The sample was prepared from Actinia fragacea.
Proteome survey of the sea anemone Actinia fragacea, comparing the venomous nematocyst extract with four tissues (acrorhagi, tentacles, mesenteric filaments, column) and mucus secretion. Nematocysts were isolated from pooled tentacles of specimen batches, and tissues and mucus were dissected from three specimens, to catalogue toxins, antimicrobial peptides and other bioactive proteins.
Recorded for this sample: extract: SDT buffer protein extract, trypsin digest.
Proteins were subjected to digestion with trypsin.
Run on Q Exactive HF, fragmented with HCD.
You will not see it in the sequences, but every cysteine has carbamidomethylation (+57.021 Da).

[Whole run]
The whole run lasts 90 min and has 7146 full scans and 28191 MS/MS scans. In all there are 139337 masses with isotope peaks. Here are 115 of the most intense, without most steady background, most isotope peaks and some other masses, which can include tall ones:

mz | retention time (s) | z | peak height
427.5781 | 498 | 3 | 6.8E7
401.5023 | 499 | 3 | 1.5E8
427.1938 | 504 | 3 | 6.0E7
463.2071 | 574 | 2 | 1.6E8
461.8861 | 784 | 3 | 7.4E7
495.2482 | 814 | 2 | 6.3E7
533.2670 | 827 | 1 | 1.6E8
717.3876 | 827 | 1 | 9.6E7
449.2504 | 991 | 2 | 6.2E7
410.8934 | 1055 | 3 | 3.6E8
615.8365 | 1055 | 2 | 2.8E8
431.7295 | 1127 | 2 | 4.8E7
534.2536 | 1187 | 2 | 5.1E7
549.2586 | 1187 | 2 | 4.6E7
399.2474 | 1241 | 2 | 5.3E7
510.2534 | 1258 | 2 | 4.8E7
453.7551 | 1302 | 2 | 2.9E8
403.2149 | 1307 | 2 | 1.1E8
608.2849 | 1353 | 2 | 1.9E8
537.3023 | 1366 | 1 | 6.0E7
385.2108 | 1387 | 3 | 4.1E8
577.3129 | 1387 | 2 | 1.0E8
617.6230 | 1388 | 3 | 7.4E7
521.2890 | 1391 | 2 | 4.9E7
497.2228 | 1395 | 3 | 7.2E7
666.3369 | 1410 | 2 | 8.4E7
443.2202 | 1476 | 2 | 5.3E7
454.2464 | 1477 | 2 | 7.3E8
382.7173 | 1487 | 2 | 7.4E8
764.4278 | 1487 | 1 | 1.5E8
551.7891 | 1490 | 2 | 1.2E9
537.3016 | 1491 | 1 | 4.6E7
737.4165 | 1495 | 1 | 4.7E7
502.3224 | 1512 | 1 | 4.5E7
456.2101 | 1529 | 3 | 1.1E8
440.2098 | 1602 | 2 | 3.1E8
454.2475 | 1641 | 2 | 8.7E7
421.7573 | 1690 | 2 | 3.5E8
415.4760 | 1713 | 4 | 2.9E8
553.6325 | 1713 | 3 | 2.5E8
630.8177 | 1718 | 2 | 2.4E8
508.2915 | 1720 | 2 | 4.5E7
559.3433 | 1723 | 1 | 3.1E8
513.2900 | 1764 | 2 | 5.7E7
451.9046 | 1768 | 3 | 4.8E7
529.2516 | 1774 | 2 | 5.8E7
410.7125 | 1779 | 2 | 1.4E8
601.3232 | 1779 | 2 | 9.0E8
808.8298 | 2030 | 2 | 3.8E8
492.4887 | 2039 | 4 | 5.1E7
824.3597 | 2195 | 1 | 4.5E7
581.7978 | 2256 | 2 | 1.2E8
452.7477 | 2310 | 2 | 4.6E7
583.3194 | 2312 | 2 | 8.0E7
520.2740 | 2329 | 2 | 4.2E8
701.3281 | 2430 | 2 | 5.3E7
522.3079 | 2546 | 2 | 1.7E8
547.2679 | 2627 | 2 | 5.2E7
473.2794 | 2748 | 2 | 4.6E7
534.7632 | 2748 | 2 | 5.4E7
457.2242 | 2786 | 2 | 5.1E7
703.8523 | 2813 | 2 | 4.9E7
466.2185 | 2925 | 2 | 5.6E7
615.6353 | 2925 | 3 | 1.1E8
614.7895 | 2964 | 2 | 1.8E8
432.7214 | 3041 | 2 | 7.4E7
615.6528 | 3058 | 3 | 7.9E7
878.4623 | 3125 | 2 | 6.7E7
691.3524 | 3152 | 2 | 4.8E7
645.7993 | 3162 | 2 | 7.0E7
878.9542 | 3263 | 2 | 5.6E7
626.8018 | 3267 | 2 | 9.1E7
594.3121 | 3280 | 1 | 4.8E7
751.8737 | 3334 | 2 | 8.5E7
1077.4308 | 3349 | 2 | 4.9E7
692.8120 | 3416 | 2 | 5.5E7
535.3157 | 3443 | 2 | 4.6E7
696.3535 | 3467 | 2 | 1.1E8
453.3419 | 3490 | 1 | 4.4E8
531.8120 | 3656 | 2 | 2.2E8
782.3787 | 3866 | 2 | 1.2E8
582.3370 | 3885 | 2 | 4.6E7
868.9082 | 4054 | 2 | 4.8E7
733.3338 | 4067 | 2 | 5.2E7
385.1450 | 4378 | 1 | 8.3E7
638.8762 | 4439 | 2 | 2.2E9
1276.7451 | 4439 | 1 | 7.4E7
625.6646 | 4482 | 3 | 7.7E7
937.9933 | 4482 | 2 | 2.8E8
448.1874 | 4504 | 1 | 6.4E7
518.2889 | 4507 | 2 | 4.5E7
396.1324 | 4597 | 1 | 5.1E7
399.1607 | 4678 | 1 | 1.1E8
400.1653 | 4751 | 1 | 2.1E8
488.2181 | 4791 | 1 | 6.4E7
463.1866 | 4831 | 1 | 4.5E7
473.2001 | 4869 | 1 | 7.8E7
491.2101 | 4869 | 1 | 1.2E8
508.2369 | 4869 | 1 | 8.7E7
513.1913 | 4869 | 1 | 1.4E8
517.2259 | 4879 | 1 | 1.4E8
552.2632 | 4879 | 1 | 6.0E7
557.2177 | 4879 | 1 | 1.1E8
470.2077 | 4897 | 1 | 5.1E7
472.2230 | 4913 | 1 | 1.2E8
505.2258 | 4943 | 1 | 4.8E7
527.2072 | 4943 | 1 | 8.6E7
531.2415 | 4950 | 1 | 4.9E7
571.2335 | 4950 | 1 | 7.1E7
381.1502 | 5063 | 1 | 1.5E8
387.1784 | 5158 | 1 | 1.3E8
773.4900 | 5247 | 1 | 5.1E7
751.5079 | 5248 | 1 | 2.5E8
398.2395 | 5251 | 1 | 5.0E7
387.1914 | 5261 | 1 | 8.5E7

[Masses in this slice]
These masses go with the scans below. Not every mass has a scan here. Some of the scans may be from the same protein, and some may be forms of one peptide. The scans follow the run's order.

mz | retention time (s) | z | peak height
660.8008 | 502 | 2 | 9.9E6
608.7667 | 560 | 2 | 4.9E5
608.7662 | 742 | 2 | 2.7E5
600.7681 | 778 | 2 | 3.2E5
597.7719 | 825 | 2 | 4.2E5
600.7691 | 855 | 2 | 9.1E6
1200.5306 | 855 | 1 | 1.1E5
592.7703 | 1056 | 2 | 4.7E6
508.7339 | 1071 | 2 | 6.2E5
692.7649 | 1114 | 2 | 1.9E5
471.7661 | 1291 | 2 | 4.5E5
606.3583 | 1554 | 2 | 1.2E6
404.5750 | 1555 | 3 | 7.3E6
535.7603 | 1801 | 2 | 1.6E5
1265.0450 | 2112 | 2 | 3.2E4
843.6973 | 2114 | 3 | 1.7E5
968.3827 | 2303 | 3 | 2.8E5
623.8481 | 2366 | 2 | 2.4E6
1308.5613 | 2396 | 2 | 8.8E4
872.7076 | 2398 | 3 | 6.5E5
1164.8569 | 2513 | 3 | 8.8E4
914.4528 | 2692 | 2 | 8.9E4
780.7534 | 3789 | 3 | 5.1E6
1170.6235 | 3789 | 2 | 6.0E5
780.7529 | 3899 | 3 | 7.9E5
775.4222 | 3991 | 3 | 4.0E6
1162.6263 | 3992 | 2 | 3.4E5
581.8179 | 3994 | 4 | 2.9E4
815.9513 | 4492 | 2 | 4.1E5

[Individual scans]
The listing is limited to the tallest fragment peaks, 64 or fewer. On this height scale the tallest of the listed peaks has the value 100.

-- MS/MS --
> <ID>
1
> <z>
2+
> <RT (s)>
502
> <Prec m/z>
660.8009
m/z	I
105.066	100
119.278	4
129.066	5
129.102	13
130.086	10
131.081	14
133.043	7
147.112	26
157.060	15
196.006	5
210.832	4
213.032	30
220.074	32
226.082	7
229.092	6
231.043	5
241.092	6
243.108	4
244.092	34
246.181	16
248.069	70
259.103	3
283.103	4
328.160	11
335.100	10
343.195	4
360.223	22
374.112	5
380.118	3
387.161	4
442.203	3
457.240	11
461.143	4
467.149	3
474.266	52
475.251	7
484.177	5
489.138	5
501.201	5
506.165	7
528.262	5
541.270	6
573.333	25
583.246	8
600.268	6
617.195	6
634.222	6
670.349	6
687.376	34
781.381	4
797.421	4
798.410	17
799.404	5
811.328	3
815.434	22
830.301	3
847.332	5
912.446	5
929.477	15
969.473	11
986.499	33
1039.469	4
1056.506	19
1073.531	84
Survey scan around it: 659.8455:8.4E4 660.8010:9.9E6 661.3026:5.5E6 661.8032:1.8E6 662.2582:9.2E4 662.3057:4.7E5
Identified fragments: y(1)-H2O at 129.102, y(1)-NH3 at 130.086, imm(C(cam)) at 133.043, y(1) at 147.112, a(2) at 220.074, int(NN) at 229.092, int(SGN-H2O) at 241.092, int(NQ) at 243.108, y(2) at 246.181, b(2) at 248.069, int(SGN) at 259.103, int(NVN) at 328.160, b(3) at 335.100, y(3)-NH3 at 343.195, y(3) at 360.223, b(4)-H2O at 374.112, int(SGNQ) at 387.161, int(NVNN) at 442.203, y(4)-NH3 at 457.240, y(4) at 474.266, b(5)-NH3 at 489.138, b(5) at 506.165, y(10)-H2O^2 at 528.262, y(5) at 573.333, b(6)-NH3 at 617.195, b(6) at 634.222, y(6)-NH3 at 670.349, y(6) at 687.376, y(7)-NH3 at 798.410, y(7) at 815.434, b(8)-NH3 at 830.301, b(8) at 847.332, y(8)-NH3 at 912.446, y(8) at 929.477, y(9)-NH3 at 969.473, y(9) at 986.499, y(10)-NH3 at 1056.506, y(10) at 1073.531
Proposed peptide: SCSGNQNVNNVK (confidence 0.99)
Protein: GPI-anchored protein pfl2 (LOC116288024, A0A6P8H562, Actinia tenebrosa)

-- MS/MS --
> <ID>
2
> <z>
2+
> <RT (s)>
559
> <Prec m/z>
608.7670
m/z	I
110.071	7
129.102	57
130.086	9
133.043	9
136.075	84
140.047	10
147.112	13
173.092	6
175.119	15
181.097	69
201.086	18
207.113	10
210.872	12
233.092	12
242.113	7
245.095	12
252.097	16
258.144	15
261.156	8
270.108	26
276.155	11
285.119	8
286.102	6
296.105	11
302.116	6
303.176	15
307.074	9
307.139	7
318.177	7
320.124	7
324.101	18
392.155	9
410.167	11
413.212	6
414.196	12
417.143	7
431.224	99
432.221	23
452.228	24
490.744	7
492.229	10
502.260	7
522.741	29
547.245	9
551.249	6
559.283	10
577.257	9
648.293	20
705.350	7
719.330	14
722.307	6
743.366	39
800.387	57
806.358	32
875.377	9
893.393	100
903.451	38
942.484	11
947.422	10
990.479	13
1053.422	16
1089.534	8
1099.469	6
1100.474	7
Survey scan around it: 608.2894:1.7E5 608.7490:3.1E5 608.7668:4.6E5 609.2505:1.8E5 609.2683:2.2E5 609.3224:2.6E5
Identified fragments: y(1)-H2O at 129.102, y(1)-NH3 at 130.086, y(1) at 147.112, a(3) at 242.113, b(3)-H2O at 252.097, y(2) at 261.156, b(3) at 270.108, int(P(+15.99)GN) at 285.119, int(GPM(+15.99)) at 302.116, y(3) at 318.177, b(5)-CH4SO at 410.167, y(4)-H2O at 413.212, y(4)-NH3 at 414.196, b(4) at 417.143, y(4) at 431.224, y(11)-CH4SO^2 at 490.744, y(5) at 502.260, y(11)^2 at 522.741, y(12)^2 at 551.249, y(6) at 559.283, b(9)-CH4SO at 722.307, y(8) at 743.366, y(9) at 800.387, y(10) at 947.422
Proposed peptide: DGPM(+15.99)GPSGAP(+15.99)GNK (confidence 0.90)
Protein: Collagen alpha-1(IX) chain-like (LOC116296641, A0A6P8I6A9, Actinia tenebrosa)

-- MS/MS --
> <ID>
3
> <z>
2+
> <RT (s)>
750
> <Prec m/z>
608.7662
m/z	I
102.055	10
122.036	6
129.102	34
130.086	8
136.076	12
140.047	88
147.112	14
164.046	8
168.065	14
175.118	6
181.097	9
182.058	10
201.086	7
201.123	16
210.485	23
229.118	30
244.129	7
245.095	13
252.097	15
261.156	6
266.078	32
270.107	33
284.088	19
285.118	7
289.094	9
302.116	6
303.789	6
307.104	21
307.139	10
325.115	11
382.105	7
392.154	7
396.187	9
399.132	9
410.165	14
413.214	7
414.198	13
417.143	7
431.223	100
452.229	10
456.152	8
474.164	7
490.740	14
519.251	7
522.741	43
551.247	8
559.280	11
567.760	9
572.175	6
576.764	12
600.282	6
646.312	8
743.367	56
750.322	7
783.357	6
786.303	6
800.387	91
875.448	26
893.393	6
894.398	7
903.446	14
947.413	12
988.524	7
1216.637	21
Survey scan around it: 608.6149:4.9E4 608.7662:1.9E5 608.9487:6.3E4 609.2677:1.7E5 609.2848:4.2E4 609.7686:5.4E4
Same precursor as scan 2, but 3 min later. Recurring here: scan 2's y(2), y(4), y(6), y(8), y(9), y(10), y(11)^2 and y(12)^2.
Identified fragments: y(1)-H2O at 129.102, y(1)-NH3 at 130.086, y(1) at 147.112, y(2)-NH3 at 244.129, int(PM(+15.99)) at 245.095, b(3)-H2O at 252.097, y(2) at 261.156, b(3) at 270.107, int(P(+15.99)GN) at 285.118, int(GPM(+15.99)) at 302.116, b(4)-H2O at 399.132, b(5)-CH4SO at 410.165, y(4)-H2O at 413.214, y(4)-NH3 at 414.198, b(4) at 417.143, y(4) at 431.223, b(5)-H2O at 456.152, b(5) at 474.164, y(11)-CH4SO^2 at 490.740, y(12)-CH4SO^2 at 519.251, y(11)^2 at 522.741, y(12)^2 at 551.247, y(6) at 559.280, precursor-CH4SO^2 at 576.764, y(7) at 646.312, y(8) at 743.367, y(9)-NH3 at 783.357, b(9) at 786.303, y(9) at 800.387, y(10) at 947.413
Proposed peptide: DGPM(+15.99)GPSGAP(+15.99)GNK (confidence 0.75)
Protein: Collagen alpha-1(IX) chain-like (LOC116296641, A0A6P8I6A9, Actinia tenebrosa), if the peptide is right

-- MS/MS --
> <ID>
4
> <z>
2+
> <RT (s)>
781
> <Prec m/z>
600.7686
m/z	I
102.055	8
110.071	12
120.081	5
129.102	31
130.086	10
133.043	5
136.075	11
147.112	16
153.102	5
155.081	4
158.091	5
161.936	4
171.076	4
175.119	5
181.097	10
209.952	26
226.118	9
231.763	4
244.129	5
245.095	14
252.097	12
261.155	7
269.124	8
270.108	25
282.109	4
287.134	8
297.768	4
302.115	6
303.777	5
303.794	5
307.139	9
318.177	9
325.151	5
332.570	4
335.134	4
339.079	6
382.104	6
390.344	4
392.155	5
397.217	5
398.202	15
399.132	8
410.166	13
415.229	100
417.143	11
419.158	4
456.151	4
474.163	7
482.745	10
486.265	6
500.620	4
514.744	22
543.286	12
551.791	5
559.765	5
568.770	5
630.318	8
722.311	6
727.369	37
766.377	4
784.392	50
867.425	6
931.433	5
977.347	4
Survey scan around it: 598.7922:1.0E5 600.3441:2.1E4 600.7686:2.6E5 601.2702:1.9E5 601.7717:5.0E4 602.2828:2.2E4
Against scan 2, the neutral mass is about 16.00 Da lighter. Shared peaks include scan 2's b(3), b(4), y(1), y(2) and y(3). Shifted by that mass: that scan's y(4) to 415.229, y(5) to 486.265, y(6) to 543.286, y(8) to 727.369, y(9) to 784.392.
Identified fragments: y(1)-H2O at 129.102, y(1)-NH3 at 130.086, y(1) at 147.112, int(GP) at 155.081, int(GAP) at 226.118, y(2)-NH3 at 244.129, int(PM(+15.99)) at 245.095, b(3)-H2O at 252.097, y(2) at 261.155, int(PGN) at 269.124, b(3) at 270.108, int(GPM(+15.99)) at 302.115, y(3) at 318.177, y(4)-H2O at 397.217, y(4)-NH3 at 398.202, b(4)-H2O at 399.132, b(5)-CH4SO at 410.166, y(4) at 415.229, b(4) at 417.143, b(5)-H2O at 456.151, b(5) at 474.163, y(11)-CH4SO^2 at 482.745, y(5) at 486.265, y(11)^2 at 514.744, y(6) at 543.286, precursor-CH4SO^2 at 568.770, y(7) at 630.318, b(9)-CH4SO at 722.311, y(8) at 727.369, y(9)-H2O at 766.377, y(9) at 784.392, y(10)-CH4SO at 867.425, y(10) at 931.433
Proposed peptide: DGPM(+15.99)GPSGAPGNK (confidence 0.99)
Protein: Collagen alpha-1(IX) chain-like (LOC116296641, A0A6P8I6A9, Actinia tenebrosa)

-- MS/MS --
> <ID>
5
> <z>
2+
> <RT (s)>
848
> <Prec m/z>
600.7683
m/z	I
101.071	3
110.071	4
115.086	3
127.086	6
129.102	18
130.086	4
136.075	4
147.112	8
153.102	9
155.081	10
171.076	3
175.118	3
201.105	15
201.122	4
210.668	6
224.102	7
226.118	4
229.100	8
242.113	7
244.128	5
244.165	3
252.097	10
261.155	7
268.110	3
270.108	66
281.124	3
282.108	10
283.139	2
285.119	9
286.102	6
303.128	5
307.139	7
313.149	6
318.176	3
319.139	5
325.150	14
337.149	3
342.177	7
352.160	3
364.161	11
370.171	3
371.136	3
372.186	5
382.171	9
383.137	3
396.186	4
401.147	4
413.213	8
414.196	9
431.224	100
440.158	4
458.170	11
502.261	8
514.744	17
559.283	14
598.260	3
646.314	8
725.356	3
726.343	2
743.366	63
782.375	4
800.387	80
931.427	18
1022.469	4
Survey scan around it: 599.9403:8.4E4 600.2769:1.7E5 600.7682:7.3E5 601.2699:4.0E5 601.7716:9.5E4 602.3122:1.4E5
Same precursor as scan 4. A modification may sit on another residue here, which would move the fragments between the two sites. The peaks in common include scan 4's b(3), y(1), y(2), y(3), y(10) and y(11)^2.
Identified fragments: int(GP-CO) at 127.086, y(1)-H2O at 129.102, y(1)-NH3 at 130.086, y(1) at 147.112, int(GP) at 155.081, int(P(+15.99)G) at 171.076, int(PM-CO) at 201.105, int(PM) at 229.100, a(3) at 242.113, y(2)-NH3 at 244.128, b(3)-H2O at 252.097, y(2) at 261.155, b(3) at 270.108, int(P(+15.99)GN) at 285.119, int(PSGA) at 313.149, y(3) at 318.176, y(8)^2 at 372.186, b(4)-H2O at 383.137, b(4) at 401.147, y(4)-H2O at 413.213, y(4)-NH3 at 414.196, y(4) at 431.224, b(5)-H2O at 440.158, b(5) at 458.170, y(5) at 502.261, y(11)^2 at 514.744, y(6) at 559.283, y(7) at 646.314, y(8)-H2O at 725.356, y(8)-NH3 at 726.343, y(8) at 743.366, y(9)-H2O at 782.375, y(9) at 800.387, y(10) at 931.427
Proposed peptide: DGPMGPSGAP(+15.99)GNK (confidence 0.90)
Protein: Collagen alpha-1(IX) chain-like (LOC116296641, A0A6P8I6A9, Actinia tenebrosa)

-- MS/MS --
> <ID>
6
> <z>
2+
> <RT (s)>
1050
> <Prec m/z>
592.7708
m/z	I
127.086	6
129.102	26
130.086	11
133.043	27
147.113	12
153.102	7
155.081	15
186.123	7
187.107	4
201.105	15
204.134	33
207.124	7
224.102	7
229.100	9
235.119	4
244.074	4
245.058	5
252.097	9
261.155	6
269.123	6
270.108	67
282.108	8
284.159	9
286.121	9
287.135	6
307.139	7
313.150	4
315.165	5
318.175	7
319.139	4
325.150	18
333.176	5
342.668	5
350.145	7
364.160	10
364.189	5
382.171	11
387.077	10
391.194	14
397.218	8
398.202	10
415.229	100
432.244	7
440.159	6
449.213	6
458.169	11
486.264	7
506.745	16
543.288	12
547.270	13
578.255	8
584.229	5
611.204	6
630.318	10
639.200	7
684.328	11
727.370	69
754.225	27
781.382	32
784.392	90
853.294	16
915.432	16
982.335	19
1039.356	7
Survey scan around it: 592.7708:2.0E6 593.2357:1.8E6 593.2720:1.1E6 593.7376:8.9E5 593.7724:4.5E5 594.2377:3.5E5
Compared with scan 5, this peptide measures about 15.99 Da lighter. Shared peaks include that scan's b(3), b(5), y(1), y(2) and y(3). Moved by the same mass: scan 5's y(4) to 415.229, y(5) to 486.264, y(6) to 543.288, y(7) to 630.318, y(8) to 727.370.
Identified fragments: int(GP-CO) at 127.086, y(1)-H2O at 129.102, y(1)-NH3 at 130.086, y(1) at 147.113, int(GP) at 155.081, int(PM-CO) at 201.105, int(PM) at 229.100, b(3)-H2O at 252.097, y(2) at 261.155, int(PGN) at 269.123, b(3) at 270.108, int(GPM) at 286.121, int(PSGA) at 313.150, y(3) at 318.175, y(8)^2 at 364.189, y(4)-H2O at 397.218, y(4)-NH3 at 398.202, y(4) at 415.229, b(5)-H2O at 440.159, y(10)-H2O^2 at 449.213, b(5) at 458.169, y(5) at 486.264, y(11)^2 at 506.745, y(6) at 543.288, y(7) at 630.318, y(8) at 727.370, y(9) at 784.392, y(10) at 915.432
Proposed peptide: DGPMGPSGAPGNK (confidence 0.99)
Protein: Collagen alpha-1(IX) chain-like (LOC116296641, A0A6P8I6A9, Actinia tenebrosa)

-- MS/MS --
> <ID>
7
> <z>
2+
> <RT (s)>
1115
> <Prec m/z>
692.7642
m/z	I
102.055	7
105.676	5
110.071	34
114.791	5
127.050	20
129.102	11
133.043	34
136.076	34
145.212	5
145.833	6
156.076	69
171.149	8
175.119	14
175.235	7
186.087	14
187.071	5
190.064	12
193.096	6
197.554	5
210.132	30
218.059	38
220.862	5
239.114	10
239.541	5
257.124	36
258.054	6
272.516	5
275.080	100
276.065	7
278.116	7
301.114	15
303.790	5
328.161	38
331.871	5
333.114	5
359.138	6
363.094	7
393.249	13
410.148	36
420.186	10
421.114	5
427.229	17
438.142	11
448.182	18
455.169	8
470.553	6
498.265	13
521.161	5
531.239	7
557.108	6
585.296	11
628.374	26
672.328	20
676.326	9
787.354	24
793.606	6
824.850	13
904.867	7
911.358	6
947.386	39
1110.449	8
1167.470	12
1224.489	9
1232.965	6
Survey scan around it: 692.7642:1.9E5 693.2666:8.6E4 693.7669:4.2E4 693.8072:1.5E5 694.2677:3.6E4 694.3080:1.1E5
Identified fragments: imm(H) at 110.071, a(1) at 133.043, imm(Y) at 136.076, y(1) at 156.076, a(2) at 190.064, b(2) at 218.059, y(2)-H2O at 239.114, y(2) at 257.124, b(3) at 275.080, int(CD) at 276.065, y(3) at 328.161, int(CDS) at 363.094, a(4) at 410.148, y(4) at 427.229, b(4) at 438.142, y(5) at 498.265, y(6) at 585.296, y(7) at 672.328, y(8) at 787.354, y(9) at 947.386, y(10) at 1110.449, y(11) at 1167.470, y(12) at 1224.489
Proposed peptide: CGGYCDSSAVATH (confidence 0.99)
Protein: GPI-anchored protein pfl2 (LOC116288024, A0A6P8H562, Actinia tenebrosa)

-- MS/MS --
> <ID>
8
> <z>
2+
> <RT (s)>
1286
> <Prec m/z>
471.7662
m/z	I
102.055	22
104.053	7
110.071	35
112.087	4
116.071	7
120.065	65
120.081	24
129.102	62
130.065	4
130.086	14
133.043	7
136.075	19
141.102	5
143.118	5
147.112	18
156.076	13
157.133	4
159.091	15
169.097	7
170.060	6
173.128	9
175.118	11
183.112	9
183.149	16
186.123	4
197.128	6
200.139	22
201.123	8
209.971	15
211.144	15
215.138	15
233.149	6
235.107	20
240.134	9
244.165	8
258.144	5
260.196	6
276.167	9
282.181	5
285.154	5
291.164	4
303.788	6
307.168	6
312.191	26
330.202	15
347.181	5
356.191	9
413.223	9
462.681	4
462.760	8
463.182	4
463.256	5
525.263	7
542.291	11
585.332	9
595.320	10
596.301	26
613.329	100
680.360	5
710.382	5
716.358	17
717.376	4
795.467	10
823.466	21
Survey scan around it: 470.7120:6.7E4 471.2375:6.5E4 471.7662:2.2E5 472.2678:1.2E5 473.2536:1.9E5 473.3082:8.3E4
Identified fragments: y(1)-H2O at 102.055, y(1) at 120.065, int(AP-CO) at 141.102, int(AP) at 169.097, int(PL-CO) at 183.149, int(PL) at 211.144, y(2)-H2O at 215.138, y(2) at 233.149, b(2)-H2O at 240.134, b(2) at 258.144, int(APL) at 282.181, int(LGN) at 285.154, b(6)^2 at 307.168, y(3)-H2O at 312.191, y(3) at 330.202, b(7)-NH3^2 at 347.181, int(LGNA) at 356.191, precursor-H2O^2 at 462.760, precursor-NH3^2 at 463.256, b(5)-NH3 at 525.263, b(5) at 542.291, a(6) at 585.332, b(6)-H2O at 595.320, b(6)-NH3 at 596.301, b(6) at 613.329, b(7) at 710.382, a(8) at 795.467, b(8) at 823.466
Proposed peptide: KELGNAPLT (confidence 0.99)
Protein: GPI-anchored protein pfl2 (LOC116288024, A0A6P8H562, Actinia tenebrosa)

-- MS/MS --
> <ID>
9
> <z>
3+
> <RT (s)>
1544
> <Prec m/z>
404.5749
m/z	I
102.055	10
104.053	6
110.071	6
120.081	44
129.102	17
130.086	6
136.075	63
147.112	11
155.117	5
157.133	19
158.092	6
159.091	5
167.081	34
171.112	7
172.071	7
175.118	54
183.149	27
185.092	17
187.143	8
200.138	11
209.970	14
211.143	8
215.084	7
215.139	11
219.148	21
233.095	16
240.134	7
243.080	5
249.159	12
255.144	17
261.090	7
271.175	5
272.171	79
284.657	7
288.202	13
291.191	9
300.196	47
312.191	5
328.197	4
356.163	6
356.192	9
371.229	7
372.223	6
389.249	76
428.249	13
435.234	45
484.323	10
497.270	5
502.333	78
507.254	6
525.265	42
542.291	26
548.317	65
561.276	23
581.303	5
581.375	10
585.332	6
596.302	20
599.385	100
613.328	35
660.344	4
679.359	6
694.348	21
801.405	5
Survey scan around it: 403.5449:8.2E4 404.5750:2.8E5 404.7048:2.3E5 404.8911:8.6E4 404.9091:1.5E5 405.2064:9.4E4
Relative to scan 8, the neutral mass is about 269.19 Da heavier. Recurring here: that scan's b(5) and b(6). Shifted by that mass: scan 8's y(1) to 389.249 (y(3) here), y(2) to 502.333 (y(4) here), y(3) to 599.385 (y(5) here).
Identified fragments: imm(E) at 102.055, y(1)-NH3 at 158.092, int(LG) at 171.112, int(GN) at 172.071, y(1) at 175.118, int(PL-CO) at 183.149, int(LT-CO) at 187.143, int(PL) at 211.143, int(LT) at 215.139, b(2)-H2O at 240.134, y(2)-NH3 at 271.175, y(2) at 288.202, y(5)-H2O^2 at 291.191, y(5)^2 at 300.196, int(PLT) at 312.191, int(LGNA) at 356.192, b(3) at 371.229, y(3)-NH3 at 372.223, y(3) at 389.249, b(4) at 428.249, y(4)-H2O at 484.323, y(4) at 502.333, b(5)-NH3 at 525.265, b(5) at 542.291, y(5)-H2O at 581.375, a(6) at 585.332, b(6)-NH3 at 596.302, y(5) at 599.385, b(6) at 613.328
Proposed peptide: KELGNAPLTIR (confidence 0.99)
Protein: GPI-anchored protein pfl2 (LOC116288024, A0A6P8H562, Actinia tenebrosa)

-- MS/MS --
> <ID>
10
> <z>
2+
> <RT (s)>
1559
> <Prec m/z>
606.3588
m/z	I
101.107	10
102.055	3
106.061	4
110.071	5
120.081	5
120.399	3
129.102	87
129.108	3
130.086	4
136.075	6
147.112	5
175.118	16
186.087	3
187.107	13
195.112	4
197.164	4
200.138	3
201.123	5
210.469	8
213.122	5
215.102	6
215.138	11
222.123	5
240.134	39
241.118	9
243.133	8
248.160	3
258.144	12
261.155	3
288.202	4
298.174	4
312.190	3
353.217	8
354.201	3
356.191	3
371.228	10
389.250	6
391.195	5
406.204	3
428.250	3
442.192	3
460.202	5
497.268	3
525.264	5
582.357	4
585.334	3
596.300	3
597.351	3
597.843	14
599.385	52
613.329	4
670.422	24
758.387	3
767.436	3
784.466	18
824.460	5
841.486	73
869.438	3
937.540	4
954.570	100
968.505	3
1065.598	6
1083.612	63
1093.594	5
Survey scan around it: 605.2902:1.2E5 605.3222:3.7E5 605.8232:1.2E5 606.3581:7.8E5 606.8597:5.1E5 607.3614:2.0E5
Same neutral mass as scan 9, in a different charge state and at about the same time. Shared peaks include that scan's b(3), b(4), b(6), y(1), y(2), y(3) and y(5).
Identified fragments: a(1) at 101.107, imm(E) at 102.055, y(1) at 175.118, int(NA) at 186.087, int(LT) at 215.138, b(2)-H2O at 240.134, b(2)-NH3 at 241.118, int(EL) at 243.133, b(2) at 258.144, y(2) at 288.202, int(PLT) at 312.190, b(3)-H2O at 353.217, b(3)-NH3 at 354.201, int(LGNA) at 356.191, b(3) at 371.228, y(3) at 389.250, b(4) at 428.250, b(5)-NH3 at 525.264, y(5)-NH3 at 582.357, a(6) at 585.334, b(6)-NH3 at 596.300, precursor-H2O^2 at 597.351, precursor-NH3^2 at 597.843, y(5) at 599.385, b(6) at 613.329, y(6) at 670.422, y(7)-NH3 at 767.436, y(7) at 784.466, y(8)-NH3 at 824.460, y(8) at 841.486, y(9)-NH3 at 937.540, y(9) at 954.570, y(10)-H2O at 1065.598, y(10) at 1083.612
Proposed peptide: KELGNAPLTIR (confidence 0.99)
Protein: GPI-anchored protein pfl2 (LOC116288024, A0A6P8H562, Actinia tenebrosa)

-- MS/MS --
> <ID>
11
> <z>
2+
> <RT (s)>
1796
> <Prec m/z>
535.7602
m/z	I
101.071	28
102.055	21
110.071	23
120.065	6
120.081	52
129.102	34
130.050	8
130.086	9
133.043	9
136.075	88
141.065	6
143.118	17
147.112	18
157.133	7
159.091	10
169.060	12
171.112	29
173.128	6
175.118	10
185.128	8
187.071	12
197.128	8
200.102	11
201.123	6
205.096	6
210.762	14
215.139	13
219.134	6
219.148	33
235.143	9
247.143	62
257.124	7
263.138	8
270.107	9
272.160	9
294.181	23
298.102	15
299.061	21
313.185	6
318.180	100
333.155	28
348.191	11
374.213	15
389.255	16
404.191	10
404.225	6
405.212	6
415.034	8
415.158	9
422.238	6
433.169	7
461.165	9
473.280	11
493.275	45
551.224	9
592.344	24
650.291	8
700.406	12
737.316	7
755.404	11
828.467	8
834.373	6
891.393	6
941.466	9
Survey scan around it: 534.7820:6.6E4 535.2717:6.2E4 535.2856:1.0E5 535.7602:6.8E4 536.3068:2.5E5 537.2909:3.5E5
Identified fragments: imm(Q) at 101.071, a(1) at 102.055, imm(F) at 120.081, y(1)-H2O at 129.102, y(1)-NH3 at 130.086, imm(Y) at 136.075, y(1) at 147.112, b(2)-H2O at 169.060, b(2) at 187.071, y(4)^2 at 247.143, y(2) at 294.181, b(3)-H2O at 298.102, y(3)-H2O at 404.225, y(3)-NH3 at 405.212, y(3) at 422.238, b(4)-H2O at 461.165, y(4) at 493.275, y(5) at 592.344, y(6) at 755.404, y(8) at 941.466
Proposed peptide: EGEYVAQFK (confidence 0.99)
Protein: Proliferation-associated protein 2G4-like (LOC116288113, A0A6P8HDR9, Actinia tenebrosa)

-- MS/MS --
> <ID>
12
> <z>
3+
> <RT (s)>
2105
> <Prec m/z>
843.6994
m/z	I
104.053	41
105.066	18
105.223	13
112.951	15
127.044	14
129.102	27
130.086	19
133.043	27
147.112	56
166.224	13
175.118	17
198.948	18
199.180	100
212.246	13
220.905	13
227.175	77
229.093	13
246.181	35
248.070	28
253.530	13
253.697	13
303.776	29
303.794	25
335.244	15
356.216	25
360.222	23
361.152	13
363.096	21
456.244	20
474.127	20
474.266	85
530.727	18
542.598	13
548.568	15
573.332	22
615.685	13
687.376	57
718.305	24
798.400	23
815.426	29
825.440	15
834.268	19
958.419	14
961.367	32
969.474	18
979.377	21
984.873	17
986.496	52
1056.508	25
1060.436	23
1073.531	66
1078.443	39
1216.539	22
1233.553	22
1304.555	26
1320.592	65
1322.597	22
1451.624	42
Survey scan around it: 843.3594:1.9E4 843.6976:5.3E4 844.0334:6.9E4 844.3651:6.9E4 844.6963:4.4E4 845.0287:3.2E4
Compared with scan 1, the neutral mass is about 1208.49 Da heavier. Recurring here: that scan's y(2), y(3), y(4), y(5), y(6), y(7), y(9) and y(10).
Identified fragments: imm(M) at 104.053, y(1)-H2O at 129.102, y(1)-NH3 at 130.086, imm(C(cam)) at 133.043, y(1) at 147.112, a(2) at 199.180, b(2) at 227.175, int(NN) at 229.093, y(2) at 246.181, int(SC) at 248.070, b(3) at 356.216, y(3) at 360.222, int(CTV) at 361.152, int(SCD) at 363.096, y(4) at 474.266, y(5) at 573.332, y(6) at 687.376, b(6) at 718.305, y(7)-NH3 at 798.400, y(7) at 815.426, b(8)-H2O at 961.367, y(9)-NH3 at 969.474, b(8) at 979.377, y(9) at 986.496, y(10)-NH3 at 1056.508, b(9)-H2O at 1060.436, y(10) at 1073.531, b(9) at 1078.443, y(11)-NH3 at 1216.539, y(11) at 1233.553, y(12) at 1320.592, y(13) at 1451.624
Proposed peptide: IIESCDCTVMSCSGNQNVNNVK (confidence 0.99)
Protein: GPI-anchored protein pfl2 (LOC116288024, A0A6P8H562, Actinia tenebrosa)

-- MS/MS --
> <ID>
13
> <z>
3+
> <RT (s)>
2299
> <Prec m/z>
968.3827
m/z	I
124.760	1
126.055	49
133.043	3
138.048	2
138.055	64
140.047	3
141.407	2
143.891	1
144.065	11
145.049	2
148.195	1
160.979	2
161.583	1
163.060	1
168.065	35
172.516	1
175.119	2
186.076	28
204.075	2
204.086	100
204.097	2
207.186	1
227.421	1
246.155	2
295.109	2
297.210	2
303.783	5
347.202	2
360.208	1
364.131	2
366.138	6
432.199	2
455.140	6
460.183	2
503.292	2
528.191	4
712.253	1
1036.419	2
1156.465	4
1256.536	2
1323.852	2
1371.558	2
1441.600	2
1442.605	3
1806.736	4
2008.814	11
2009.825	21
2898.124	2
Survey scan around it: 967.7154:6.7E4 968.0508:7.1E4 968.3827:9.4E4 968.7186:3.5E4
Identified fragments: none made
Proposed peptide: none found

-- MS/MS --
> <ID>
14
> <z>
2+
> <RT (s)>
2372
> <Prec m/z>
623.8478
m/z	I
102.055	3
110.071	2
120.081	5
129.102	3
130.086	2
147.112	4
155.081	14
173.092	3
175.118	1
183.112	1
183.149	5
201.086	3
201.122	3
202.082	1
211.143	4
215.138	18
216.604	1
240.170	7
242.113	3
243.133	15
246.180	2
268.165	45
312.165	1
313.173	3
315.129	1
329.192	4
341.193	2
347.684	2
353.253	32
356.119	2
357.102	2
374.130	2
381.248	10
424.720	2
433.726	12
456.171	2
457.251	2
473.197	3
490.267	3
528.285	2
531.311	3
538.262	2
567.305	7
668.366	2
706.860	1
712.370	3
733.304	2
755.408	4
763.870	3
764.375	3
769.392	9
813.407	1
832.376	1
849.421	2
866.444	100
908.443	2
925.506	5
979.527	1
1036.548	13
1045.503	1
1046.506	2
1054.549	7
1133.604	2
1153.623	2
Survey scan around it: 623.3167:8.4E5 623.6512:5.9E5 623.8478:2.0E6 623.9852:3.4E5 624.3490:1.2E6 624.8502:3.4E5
Identified fragments: int(PG) at 155.081, y(1) at 175.118, a(2) at 183.149, b(2) at 211.143, a(3) at 240.170, int(PGS) at 242.113, b(3) at 268.165, y(3)-NH3 at 312.165, y(7)^2 at 313.173, y(3) at 329.192, y(8)-H2O^2 at 347.684, a(4) at 353.253, b(4) at 381.248, y(10)-H2O^2 at 424.720, y(10)^2 at 433.726, y(5) at 457.251, y(11)^2 at 490.267, y(6) at 528.285, y(13)^2 at 567.305, y(8) at 712.370, y(9) at 769.392, y(10)-NH3 at 849.421, y(10) at 866.444, y(11) at 979.527, y(12) at 1036.548, y(13) at 1133.604
Proposed peptide: LPGLPGSPAGAPGR (confidence 0.99)
Protein: Collagen alpha-1(IX) chain-like (LOC116296641, A0A6P8I6A9, Actinia tenebrosa)

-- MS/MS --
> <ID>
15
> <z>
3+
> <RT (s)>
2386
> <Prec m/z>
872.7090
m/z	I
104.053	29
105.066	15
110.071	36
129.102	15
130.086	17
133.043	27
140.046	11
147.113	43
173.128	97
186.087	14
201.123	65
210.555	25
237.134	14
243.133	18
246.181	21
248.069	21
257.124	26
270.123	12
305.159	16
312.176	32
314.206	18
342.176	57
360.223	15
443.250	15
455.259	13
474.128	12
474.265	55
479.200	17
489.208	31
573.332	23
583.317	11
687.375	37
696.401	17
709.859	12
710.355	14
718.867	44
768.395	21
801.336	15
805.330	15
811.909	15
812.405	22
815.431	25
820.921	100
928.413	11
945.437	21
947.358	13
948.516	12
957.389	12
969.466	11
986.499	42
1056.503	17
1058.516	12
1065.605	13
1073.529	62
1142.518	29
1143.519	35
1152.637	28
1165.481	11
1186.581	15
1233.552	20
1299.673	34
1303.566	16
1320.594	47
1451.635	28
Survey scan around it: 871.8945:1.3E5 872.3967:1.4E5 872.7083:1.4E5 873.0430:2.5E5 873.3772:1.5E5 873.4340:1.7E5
Compared with scan 12, this peptide measures about 87.03 Da heavier. Recurring here: scan 12's y(5), y(6), y(7), y(9), y(10), y(11), y(12) and y(13). Shifted by that mass: scan 12's b(2) to 314.206 (b(3) here), b(3) to 443.250 (b(4) here), b(6) to 805.330 (b(7) here), b(9) to 1165.481 (b(10) here).
Identified fragments: imm(M) at 104.053, y(1)-H2O at 129.102, y(1)-NH3 at 130.086, imm(C(cam)) at 133.043, y(1) at 147.113, a(2) at 173.128, b(2) at 201.123, int(IE) at 243.133, y(2) at 246.181, int(SC) at 248.069, b(3) at 314.206, int(QNV) at 342.176, y(3) at 360.223, b(4) at 443.250, y(4) at 474.265, y(5) at 573.332, y(6) at 687.375, b(7) at 805.330, y(7) at 815.431, b(8)-H2O at 947.358, y(9)-NH3 at 969.466, y(9) at 986.499, y(10)-NH3 at 1056.503, y(10) at 1073.529, b(10) at 1165.481, y(11) at 1233.552, y(12)-NH3 at 1303.566, y(12) at 1320.594, y(13) at 1451.635
Proposed peptide: SIIESCDCTVMSCSGNQNVNNVK (confidence 0.99)
Protein: GPI-anchored protein pfl2 (LOC116288024, A0A6P8H562, Actinia tenebrosa)

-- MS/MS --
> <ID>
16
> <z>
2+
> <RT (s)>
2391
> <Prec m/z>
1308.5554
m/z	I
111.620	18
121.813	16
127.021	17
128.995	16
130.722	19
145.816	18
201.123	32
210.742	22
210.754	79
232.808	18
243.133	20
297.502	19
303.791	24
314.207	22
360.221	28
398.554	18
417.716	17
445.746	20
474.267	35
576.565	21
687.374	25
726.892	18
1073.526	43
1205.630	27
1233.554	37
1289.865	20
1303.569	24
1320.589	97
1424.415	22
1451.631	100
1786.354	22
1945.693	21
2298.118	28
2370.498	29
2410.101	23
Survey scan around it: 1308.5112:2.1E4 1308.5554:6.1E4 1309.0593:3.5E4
Same neutral mass as scan 15, in a different charge state and at about the same time. Shared peaks include scan 15's b(3), y(3), y(4), y(6), y(10), y(11), y(12) and y(13).
Identified fragments: b(2) at 201.123, int(IE) at 243.133, b(3) at 314.207, y(3) at 360.221, y(4) at 474.267, y(6) at 687.374, y(10) at 1073.526, y(11) at 1233.554, y(12)-NH3 at 1303.569, y(12) at 1320.589, y(13) at 1451.631
Proposed peptide: SIIESCDCTVMSCSGNQNVNNVK (confidence 0.90)
Protein: GPI-anchored protein pfl2 (LOC116288024, A0A6P8H562, Actinia tenebrosa)

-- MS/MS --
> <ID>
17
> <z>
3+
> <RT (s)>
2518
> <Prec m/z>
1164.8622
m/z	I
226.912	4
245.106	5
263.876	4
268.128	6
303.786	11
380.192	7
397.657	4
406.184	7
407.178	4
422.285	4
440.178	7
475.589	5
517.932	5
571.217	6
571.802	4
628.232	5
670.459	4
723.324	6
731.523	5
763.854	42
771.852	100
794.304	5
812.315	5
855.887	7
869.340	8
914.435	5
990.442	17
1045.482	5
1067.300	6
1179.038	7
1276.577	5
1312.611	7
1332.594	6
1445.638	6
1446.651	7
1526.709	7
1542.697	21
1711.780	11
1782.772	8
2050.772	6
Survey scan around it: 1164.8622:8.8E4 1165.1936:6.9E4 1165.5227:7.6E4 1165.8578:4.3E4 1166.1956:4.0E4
Identified fragments: b(3) at 268.128, int(PPGQ) at 380.192, y(3) at 406.184, b(5) at 440.178, b(6) at 571.217, b(7) at 628.232, y(13)^2 at 723.324, y(14)^2 at 771.852, b(9)-H2O at 794.304, b(9) at 812.315, y(16)^2 at 855.887, b(10) at 869.340, y(8) at 990.442, y(20)^2 at 1045.482, y(23)^2 at 1179.038, y(26)^2 at 1312.611, y(12) at 1332.594, y(13) at 1445.638, y(13) M+1 at 1446.651, y(14) at 1542.697, b(20) at 1782.772
Proposed peptide: GPP(+15.99)GDMGPSGP(+15.99)PGP(+15.99)PGPPGQPAPP(+15.99)GPSTP(+15.99)CPTICAR (confidence 0.25)
Protein: Collagen alpha-1(IX) chain-like (LOC116296641, A0A6P8I6A9, Actinia tenebrosa), if the peptide is right

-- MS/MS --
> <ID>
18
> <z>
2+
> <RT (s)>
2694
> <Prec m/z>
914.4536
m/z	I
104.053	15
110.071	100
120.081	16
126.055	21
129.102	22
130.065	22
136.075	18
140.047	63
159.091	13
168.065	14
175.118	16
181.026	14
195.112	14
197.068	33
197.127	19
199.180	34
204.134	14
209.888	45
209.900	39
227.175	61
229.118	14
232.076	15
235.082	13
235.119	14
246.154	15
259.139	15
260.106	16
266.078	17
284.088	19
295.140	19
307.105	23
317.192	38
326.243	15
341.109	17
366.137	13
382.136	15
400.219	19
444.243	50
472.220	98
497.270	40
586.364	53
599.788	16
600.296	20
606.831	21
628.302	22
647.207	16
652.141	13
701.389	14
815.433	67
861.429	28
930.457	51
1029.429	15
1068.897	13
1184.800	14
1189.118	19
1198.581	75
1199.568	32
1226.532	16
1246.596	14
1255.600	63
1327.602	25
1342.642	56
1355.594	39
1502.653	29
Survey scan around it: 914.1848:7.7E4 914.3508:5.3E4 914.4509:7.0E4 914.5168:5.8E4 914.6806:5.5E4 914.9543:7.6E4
Identified fragments: y(1) at 175.118, a(2) at 199.180, b(2) at 227.175, y(2) at 246.154, y(3) at 317.192, b(3) at 326.243, y(6) at 586.364, y(13)^2 at 599.788, y(14)^2 at 628.302, y(7) at 701.389, y(9) at 815.433, y(10) at 930.457, y(13) at 1198.581, y(14) at 1255.600, y(15) at 1342.642, y(16) at 1502.653
Proposed peptide: ILVCSGPGNN(+0.98)GGDGLVAAR (confidence 0.99)
Protein: NAD(P)H-hydrate epimerase (LOC116286251, A0A6P8H803, Actinia tenebrosa)

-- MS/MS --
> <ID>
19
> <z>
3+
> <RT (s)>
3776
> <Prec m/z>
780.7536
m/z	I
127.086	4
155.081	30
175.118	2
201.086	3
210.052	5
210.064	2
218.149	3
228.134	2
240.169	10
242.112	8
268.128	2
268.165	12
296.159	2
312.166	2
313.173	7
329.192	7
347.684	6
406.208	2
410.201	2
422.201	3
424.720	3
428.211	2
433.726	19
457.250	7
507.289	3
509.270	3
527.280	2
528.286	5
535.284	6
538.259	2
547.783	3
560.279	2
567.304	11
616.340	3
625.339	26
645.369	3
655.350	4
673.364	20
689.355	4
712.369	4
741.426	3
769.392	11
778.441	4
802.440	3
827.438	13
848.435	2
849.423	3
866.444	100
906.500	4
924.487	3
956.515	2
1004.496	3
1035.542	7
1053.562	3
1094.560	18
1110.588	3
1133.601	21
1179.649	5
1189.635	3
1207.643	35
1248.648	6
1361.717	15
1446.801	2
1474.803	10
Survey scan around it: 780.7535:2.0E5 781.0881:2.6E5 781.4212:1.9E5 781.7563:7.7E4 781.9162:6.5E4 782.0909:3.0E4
Against scan 14, the neutral mass is about 1093.56 Da heavier. The peaks in common include that scan's y(6), y(7)^2, y(8), y(9), y(10), y(10)^2, y(13) and y(13)^2. Moved by the same mass: scan 14's b(3) to 1361.717 (b(16) here), b(4) to 1474.803 (b(17) here).
Identified fragments: a(2) at 127.086, b(2) at 155.081, y(1) at 175.118, int(PGS) at 242.112, int(GPP(+15.99)) at 268.128, int(PGL) at 268.165, y(3)-NH3 at 312.166, y(7)^2 at 313.173, y(3) at 329.192, y(8)-H2O^2 at 347.684, b(5) at 406.208, int(PGSPA) at 410.201, int(PGPP(+15.99)G) at 422.201, y(10)-H2O^2 at 424.720, y(10)^2 at 433.726, y(5) at 457.250, int(PGLPGS) at 509.270, y(6) at 528.286, int(PGPP(+15.99)GL) at 535.284, b(7) at 560.279, y(13)^2 at 567.304, y(7) at 625.339, a(8) at 645.369, b(8)-H2O at 655.350, b(8) at 673.364, y(8) at 712.369, y(9) at 769.392, b(10) at 827.438, y(10)-H2O at 848.435, y(10)-NH3 at 849.423, y(10) at 866.444, b(11) at 924.487, b(13) at 1094.560, y(13) at 1133.601, a(14) at 1179.649, b(14)-H2O at 1189.635, b(14) at 1207.643, b(16) at 1361.717, a(17) at 1446.801, b(17) at 1474.803
Proposed peptide: GPPGPPGLPGPP(+15.99)GLPGLPGSPAGAPGR (confidence 0.70)
Protein: Collagen alpha-1(IX) chain-like (LOC116296641, A0A6P8I6A9, Actinia tenebrosa), if the peptide is right

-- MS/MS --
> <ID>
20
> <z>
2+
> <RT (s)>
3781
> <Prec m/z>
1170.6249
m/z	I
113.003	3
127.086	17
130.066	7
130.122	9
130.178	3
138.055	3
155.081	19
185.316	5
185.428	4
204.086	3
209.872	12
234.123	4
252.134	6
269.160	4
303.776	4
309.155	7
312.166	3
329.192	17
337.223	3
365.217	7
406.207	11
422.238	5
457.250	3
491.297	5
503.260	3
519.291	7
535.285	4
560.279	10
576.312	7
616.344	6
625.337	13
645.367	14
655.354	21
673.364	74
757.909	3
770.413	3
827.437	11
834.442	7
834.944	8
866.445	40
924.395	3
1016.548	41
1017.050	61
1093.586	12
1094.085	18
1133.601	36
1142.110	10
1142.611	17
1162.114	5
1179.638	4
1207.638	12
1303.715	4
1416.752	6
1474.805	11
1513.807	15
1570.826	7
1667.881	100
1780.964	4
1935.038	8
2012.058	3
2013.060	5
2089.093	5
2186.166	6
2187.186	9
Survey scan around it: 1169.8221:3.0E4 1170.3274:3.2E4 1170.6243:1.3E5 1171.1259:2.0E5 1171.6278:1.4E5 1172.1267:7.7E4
Relative to scan 14, the neutral mass is about 1093.55 Da heavier. Shared peaks include that scan's y(3), y(5), y(10) and y(13). Moved by the same mass: scan 14's b(4) to 1474.805 (b(17) here).
Identified fragments: a(2) at 127.086, b(2) at 155.081, b(3)-H2O at 234.123, b(3) at 252.134, b(4) at 309.155, y(3)-NH3 at 312.166, y(3) at 329.192, int(PPGL) at 365.217, b(5) at 406.207, int(PGLPG) at 422.238, y(5) at 457.250, b(6) at 503.260, int(PGPPGL) at 519.291, int(PGPP(+15.99)GL) at 535.285, b(7) at 560.279, y(7) at 625.337, a(8) at 645.367, b(8)-H2O at 655.354, b(8) at 673.364, b(9) at 770.413, b(10) at 827.437, y(19)^2 at 834.442, y(19)^2 M+1 at 834.944, y(10) at 866.445, y(23)^2 at 1016.548, y(23)^2 M+1 at 1017.050, y(25)^2 at 1093.586, y(25)^2 M+1 at 1094.085, y(13) at 1133.601, y(26)^2 at 1142.110, y(26)^2 M+1 at 1142.611, precursor-NH3^2 at 1162.114, b(14) at 1207.638, y(15) at 1303.715, y(16) at 1416.752, b(17) at 1474.805, y(17) at 1513.807, y(18) at 1570.826, y(19) at 1667.881, y(20) at 1780.964, y(22) at 1935.038, b(24) at 2012.058, b(24) M+1 at 2013.060, y(24) at 2089.093, y(25) at 2186.166, y(25) M+1 at 2187.186
Proposed peptide: GPPGPPGLPGPP(+15.99)GLPGLPGSPAGAPGR (confidence 0.90)
Protein: Collagen alpha-1(IX) chain-like (LOC116296641, A0A6P8I6A9, Actinia tenebrosa)

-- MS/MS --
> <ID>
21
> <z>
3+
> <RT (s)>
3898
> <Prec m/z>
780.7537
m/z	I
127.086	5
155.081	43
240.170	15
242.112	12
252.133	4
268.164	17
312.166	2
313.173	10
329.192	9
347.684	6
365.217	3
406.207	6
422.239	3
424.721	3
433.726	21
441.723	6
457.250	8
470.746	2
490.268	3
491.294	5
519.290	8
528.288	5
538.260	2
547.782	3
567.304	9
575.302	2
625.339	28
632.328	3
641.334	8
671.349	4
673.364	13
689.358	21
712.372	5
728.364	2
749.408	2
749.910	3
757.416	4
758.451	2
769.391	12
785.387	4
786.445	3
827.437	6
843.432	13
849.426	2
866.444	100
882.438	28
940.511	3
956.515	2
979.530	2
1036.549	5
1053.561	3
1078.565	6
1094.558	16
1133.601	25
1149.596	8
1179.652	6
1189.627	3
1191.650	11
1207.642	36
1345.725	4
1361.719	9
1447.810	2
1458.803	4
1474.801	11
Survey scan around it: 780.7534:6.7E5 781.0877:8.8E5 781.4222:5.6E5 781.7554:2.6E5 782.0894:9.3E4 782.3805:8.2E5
Same neutral mass as scan 20, at another charge, but 2 min later. A modification may sit on another residue here, which would move the fragments between the two sites. The peaks in common include scan 20's b(5), b(14), b(17), y(3), y(5), y(7), y(10) and y(13).
Identified fragments: a(2) at 127.086, b(2) at 155.081, int(PGS) at 242.112, b(3) at 252.133, int(GLP) at 268.164, y(3)-NH3 at 312.166, y(7)^2 at 313.173, y(3) at 329.192, y(8)-H2O^2 at 347.684, int(LPGP) at 365.217, b(5) at 406.207, int(PGLPG) at 422.239, y(10)-H2O^2 at 424.721, y(10)^2 at 433.726, y(5) at 457.250, y(11)^2 at 490.268, int(PGPPGL) at 519.290, y(6) at 528.288, y(13)^2 at 567.304, y(7) at 625.339, b(8)-H2O at 671.349, b(8) at 689.358, y(8) at 712.372, y(17)^2 at 749.408, y(17)^2 M+1 at 749.910, y(9) at 769.391, b(10) at 843.432, y(10) at 866.444, y(11) at 979.530, y(12) at 1036.549, b(13) at 1094.558, y(13) at 1133.601, a(14) at 1179.652, b(14)-H2O at 1189.627, b(14) at 1207.642, b(16) at 1361.719, b(17) at 1474.801
Proposed peptide: GPPGPP(+15.99)GLPGPPGLPGLPGSPAGAPGR (confidence 0.65)
Protein: Collagen alpha-1(IX) chain-like (LOC116296641, A0A6P8I6A9, Actinia tenebrosa), if the peptide is right

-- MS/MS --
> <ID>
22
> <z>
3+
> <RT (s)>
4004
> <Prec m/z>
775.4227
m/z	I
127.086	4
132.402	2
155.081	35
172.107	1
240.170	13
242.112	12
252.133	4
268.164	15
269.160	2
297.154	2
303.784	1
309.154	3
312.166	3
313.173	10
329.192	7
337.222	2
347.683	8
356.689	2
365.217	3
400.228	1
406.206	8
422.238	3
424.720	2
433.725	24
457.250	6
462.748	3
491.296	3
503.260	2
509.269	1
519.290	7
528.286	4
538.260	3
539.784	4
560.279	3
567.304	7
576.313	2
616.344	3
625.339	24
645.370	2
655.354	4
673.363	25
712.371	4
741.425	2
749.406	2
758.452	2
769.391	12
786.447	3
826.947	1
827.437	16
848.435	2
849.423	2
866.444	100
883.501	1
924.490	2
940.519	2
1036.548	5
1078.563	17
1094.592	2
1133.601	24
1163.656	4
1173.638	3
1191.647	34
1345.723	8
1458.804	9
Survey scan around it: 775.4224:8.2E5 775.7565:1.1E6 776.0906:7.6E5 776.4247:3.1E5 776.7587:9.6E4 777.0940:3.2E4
Compared with scan 20, this peptide measures about 15.99 Da lighter. Shared peaks include that scan's b(7), b(8), b(10), y(3), y(5), y(7), y(10) and y(13). Shifted by that mass: scan 20's b(14) to 1191.647, b(17) to 1458.804.
Identified fragments: a(2) at 127.086, b(2) at 155.081, int(PGS) at 242.112, b(3) at 252.133, int(PGL) at 268.164, int(PAGA) at 297.154, b(4) at 309.154, y(3)-NH3 at 312.166, y(7)^2 at 313.173, y(3) at 329.192, y(8)-H2O^2 at 347.683, y(8)^2 at 356.689, int(PPGL) at 365.217, y(4) at 400.228, b(5) at 406.206, int(PGLPG) at 422.238, y(10)-H2O^2 at 424.720, y(10)^2 at 433.725, y(5) at 457.250, b(6) at 503.260, int(PGLPGS) at 509.269, int(PGPPGL) at 519.290, y(6) at 528.286, b(7) at 560.279, y(13)^2 at 567.304, y(7) at 625.339, a(8) at 645.370, b(8)-H2O at 655.354, b(8) at 673.363, y(8) at 712.371, y(17)^2 at 749.406, y(9) at 769.391, b(10) at 827.437, y(10)-H2O at 848.435, y(10)-NH3 at 849.423, y(10) at 866.444, b(11) at 924.490, y(12) at 1036.548, b(13) at 1078.563, y(13) at 1133.601, a(14) at 1163.656, b(14)-H2O at 1173.638, b(14) at 1191.647, b(16) at 1345.723, b(17) at 1458.804
Proposed peptide: GPPGPPGLPGPPGLPGLPGSPAGAPGR (confidence 0.98)
Protein: Collagen alpha-1(IX) chain-like (LOC116296641, A0A6P8I6A9, Actinia tenebrosa)

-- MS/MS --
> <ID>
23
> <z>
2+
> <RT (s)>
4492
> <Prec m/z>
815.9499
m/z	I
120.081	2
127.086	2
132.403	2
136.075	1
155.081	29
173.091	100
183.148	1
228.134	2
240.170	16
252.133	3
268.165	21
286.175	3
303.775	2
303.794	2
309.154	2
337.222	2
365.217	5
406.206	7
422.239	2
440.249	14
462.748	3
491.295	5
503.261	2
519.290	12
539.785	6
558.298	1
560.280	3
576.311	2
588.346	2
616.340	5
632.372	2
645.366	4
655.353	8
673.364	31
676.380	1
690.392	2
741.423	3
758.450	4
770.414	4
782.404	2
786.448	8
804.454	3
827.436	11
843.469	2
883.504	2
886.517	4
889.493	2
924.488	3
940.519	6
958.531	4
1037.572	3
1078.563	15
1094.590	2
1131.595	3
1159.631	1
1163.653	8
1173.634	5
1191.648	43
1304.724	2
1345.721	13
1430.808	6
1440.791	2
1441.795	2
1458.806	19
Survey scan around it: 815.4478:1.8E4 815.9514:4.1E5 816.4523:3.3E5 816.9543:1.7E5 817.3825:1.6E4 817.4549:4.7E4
Compared with scan 22, this peptide measures about 693.36 Da lighter. Recurring here: that scan's b(7), b(8), b(10), b(11), b(13), b(14), b(16) and b(17). Moved by the same mass: scan 22's y(13) to 440.249 (y(5) here).
Identified fragments: a(2) at 127.086, b(2) at 155.081, y(2) at 173.091, b(3) at 252.133, y(3)-H2O at 268.165, y(3) at 286.175, b(4) at 309.154, int(PPGL) at 365.217, b(5) at 406.206, int(PGLPG) at 422.239, y(5) at 440.249, b(6) at 503.261, int(PGPPGL) at 519.290, b(7) at 560.280, a(8) at 645.366, b(8)-H2O at 655.353, b(8) at 673.364, b(9) at 770.414, y(9) at 804.454, b(10) at 827.436, b(11) at 924.488, y(11) at 958.531, b(13) at 1078.563, a(14) at 1163.653, b(14)-H2O at 1173.634, b(14) at 1191.648, b(16) at 1345.721, a(17) at 1430.808, b(17)-H2O at 1440.791, b(17)-H2O M+1 at 1441.795, b(17) at 1458.806
Proposed peptide: GPPGPPGLPGPPGLPGLPG (confidence 0.99)
Protein: Collagen alpha-1(IX) chain-like (LOC116296641, A0A6P8I6A9, Actinia tenebrosa)

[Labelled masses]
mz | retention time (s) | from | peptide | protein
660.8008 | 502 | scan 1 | SCSGNQNVNNVK | GPI-anchored protein pfl2 (A0A6P8H562)
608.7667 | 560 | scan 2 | DGPM(+15.99)GPSGAP(+15.99)GNK | Collagen alpha-1(IX) chain-like (A0A6P8I6A9)
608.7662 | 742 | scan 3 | DGPM(+15.99)GPSGAP(+15.99)GNK (uncertain) | Collagen alpha-1(IX) chain-like (A0A6P8I6A9), if the peptide is right
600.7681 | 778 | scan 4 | DGPM(+15.99)GPSGAPGNK | Collagen alpha-1(IX) chain-like (A0A6P8I6A9)
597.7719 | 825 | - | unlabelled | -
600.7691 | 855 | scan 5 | DGPMGPSGAP(+15.99)GNK | Collagen alpha-1(IX) chain-like (A0A6P8I6A9)
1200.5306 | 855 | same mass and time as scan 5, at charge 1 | DGPMGPSGAP(+15.99)GNK | Collagen alpha-1(IX) chain-like (A0A6P8I6A9)
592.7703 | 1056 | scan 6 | DGPMGPSGAPGNK | Collagen alpha-1(IX) chain-like (A0A6P8I6A9)
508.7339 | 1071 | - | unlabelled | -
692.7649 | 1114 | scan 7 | CGGYCDSSAVATH | GPI-anchored protein pfl2 (A0A6P8H562)
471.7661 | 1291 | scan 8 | KELGNAPLT | GPI-anchored protein pfl2 (A0A6P8H562)
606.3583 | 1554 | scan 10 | KELGNAPLTIR | GPI-anchored protein pfl2 (A0A6P8H562)
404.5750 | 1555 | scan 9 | KELGNAPLTIR | GPI-anchored protein pfl2 (A0A6P8H562)
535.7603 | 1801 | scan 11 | EGEYVAQFK | Proliferation-associated protein 2G4-like (A0A6P8HDR9)
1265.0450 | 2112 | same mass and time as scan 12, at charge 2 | IIESCDCTVMSCSGNQNVNNVK | GPI-anchored protein pfl2 (A0A6P8H562)
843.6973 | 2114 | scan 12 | IIESCDCTVMSCSGNQNVNNVK | GPI-anchored protein pfl2 (A0A6P8H562)
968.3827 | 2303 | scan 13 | unlabelled | -
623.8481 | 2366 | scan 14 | LPGLPGSPAGAPGR | Collagen alpha-1(IX) chain-like (A0A6P8I6A9)
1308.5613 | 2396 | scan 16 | SIIESCDCTVMSCSGNQNVNNVK | GPI-anchored protein pfl2 (A0A6P8H562)
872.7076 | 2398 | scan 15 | SIIESCDCTVMSCSGNQNVNNVK | GPI-anchored protein pfl2 (A0A6P8H562)
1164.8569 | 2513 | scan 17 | GPP(+15.99)GDMGPSGP(+15.99)PGP(+15.99)PGPPGQPAPP(+15.99)GPSTP(+15.99)CPTICAR (only a guess) | Collagen alpha-1(IX) chain-like (A0A6P8I6A9), if the peptide is right
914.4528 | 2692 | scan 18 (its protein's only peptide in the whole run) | ILVCSGPGNN(+0.98)GGDGLVAAR | NAD(P)H-hydrate epimerase (A0A6P8H803) (rests on one peptide)
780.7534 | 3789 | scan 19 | GPPGPPGLPGPP(+15.99)GLPGLPGSPAGAPGR (uncertain) | Collagen alpha-1(IX) chain-like (A0A6P8I6A9), if the peptide is right
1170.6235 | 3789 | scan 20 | GPPGPPGLPGPP(+15.99)GLPGLPGSPAGAPGR | Collagen alpha-1(IX) chain-like (A0A6P8I6A9)
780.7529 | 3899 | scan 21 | GPPGPP(+15.99)GLPGPPGLPGLPGSPAGAPGR (uncertain) | Collagen alpha-1(IX) chain-like (A0A6P8I6A9), if the peptide is right
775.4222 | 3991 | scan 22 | GPPGPPGLPGPPGLPGLPGSPAGAPGR | Collagen alpha-1(IX) chain-like (A0A6P8I6A9)
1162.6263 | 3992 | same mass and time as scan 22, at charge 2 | GPPGPPGLPGPPGLPGLPGSPAGAPGR | Collagen alpha-1(IX) chain-like (A0A6P8I6A9)
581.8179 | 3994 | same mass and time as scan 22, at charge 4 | GPPGPPGLPGPPGLPGLPGSPAGAPGR | Collagen alpha-1(IX) chain-like (A0A6P8I6A9)
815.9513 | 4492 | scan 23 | GPPGPPGLPGPPGLPGLPG | Collagen alpha-1(IX) chain-like (A0A6P8I6A9)

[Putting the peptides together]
- Scans 1, 7, 8, 9, 10, 12, 15 and 16: 6 peptides of GPI-anchored protein pfl2 (LOC116288024, A0A6P8H562, Actinia tenebrosa). These scans cover residues 238-248, 261-273 and 311-333 of its 349 residues.
- Scans 2, 4, 5, 6, 14, 20, 22 and 23: 4 peptides of Collagen alpha-1(IX) chain-like (LOC116296641, A0A6P8I6A9, Actinia tenebrosa). These scans cover residues 99-117 and 338-377 of its 431 residues. Scans 3, 17, 19 and 21 may belong here too.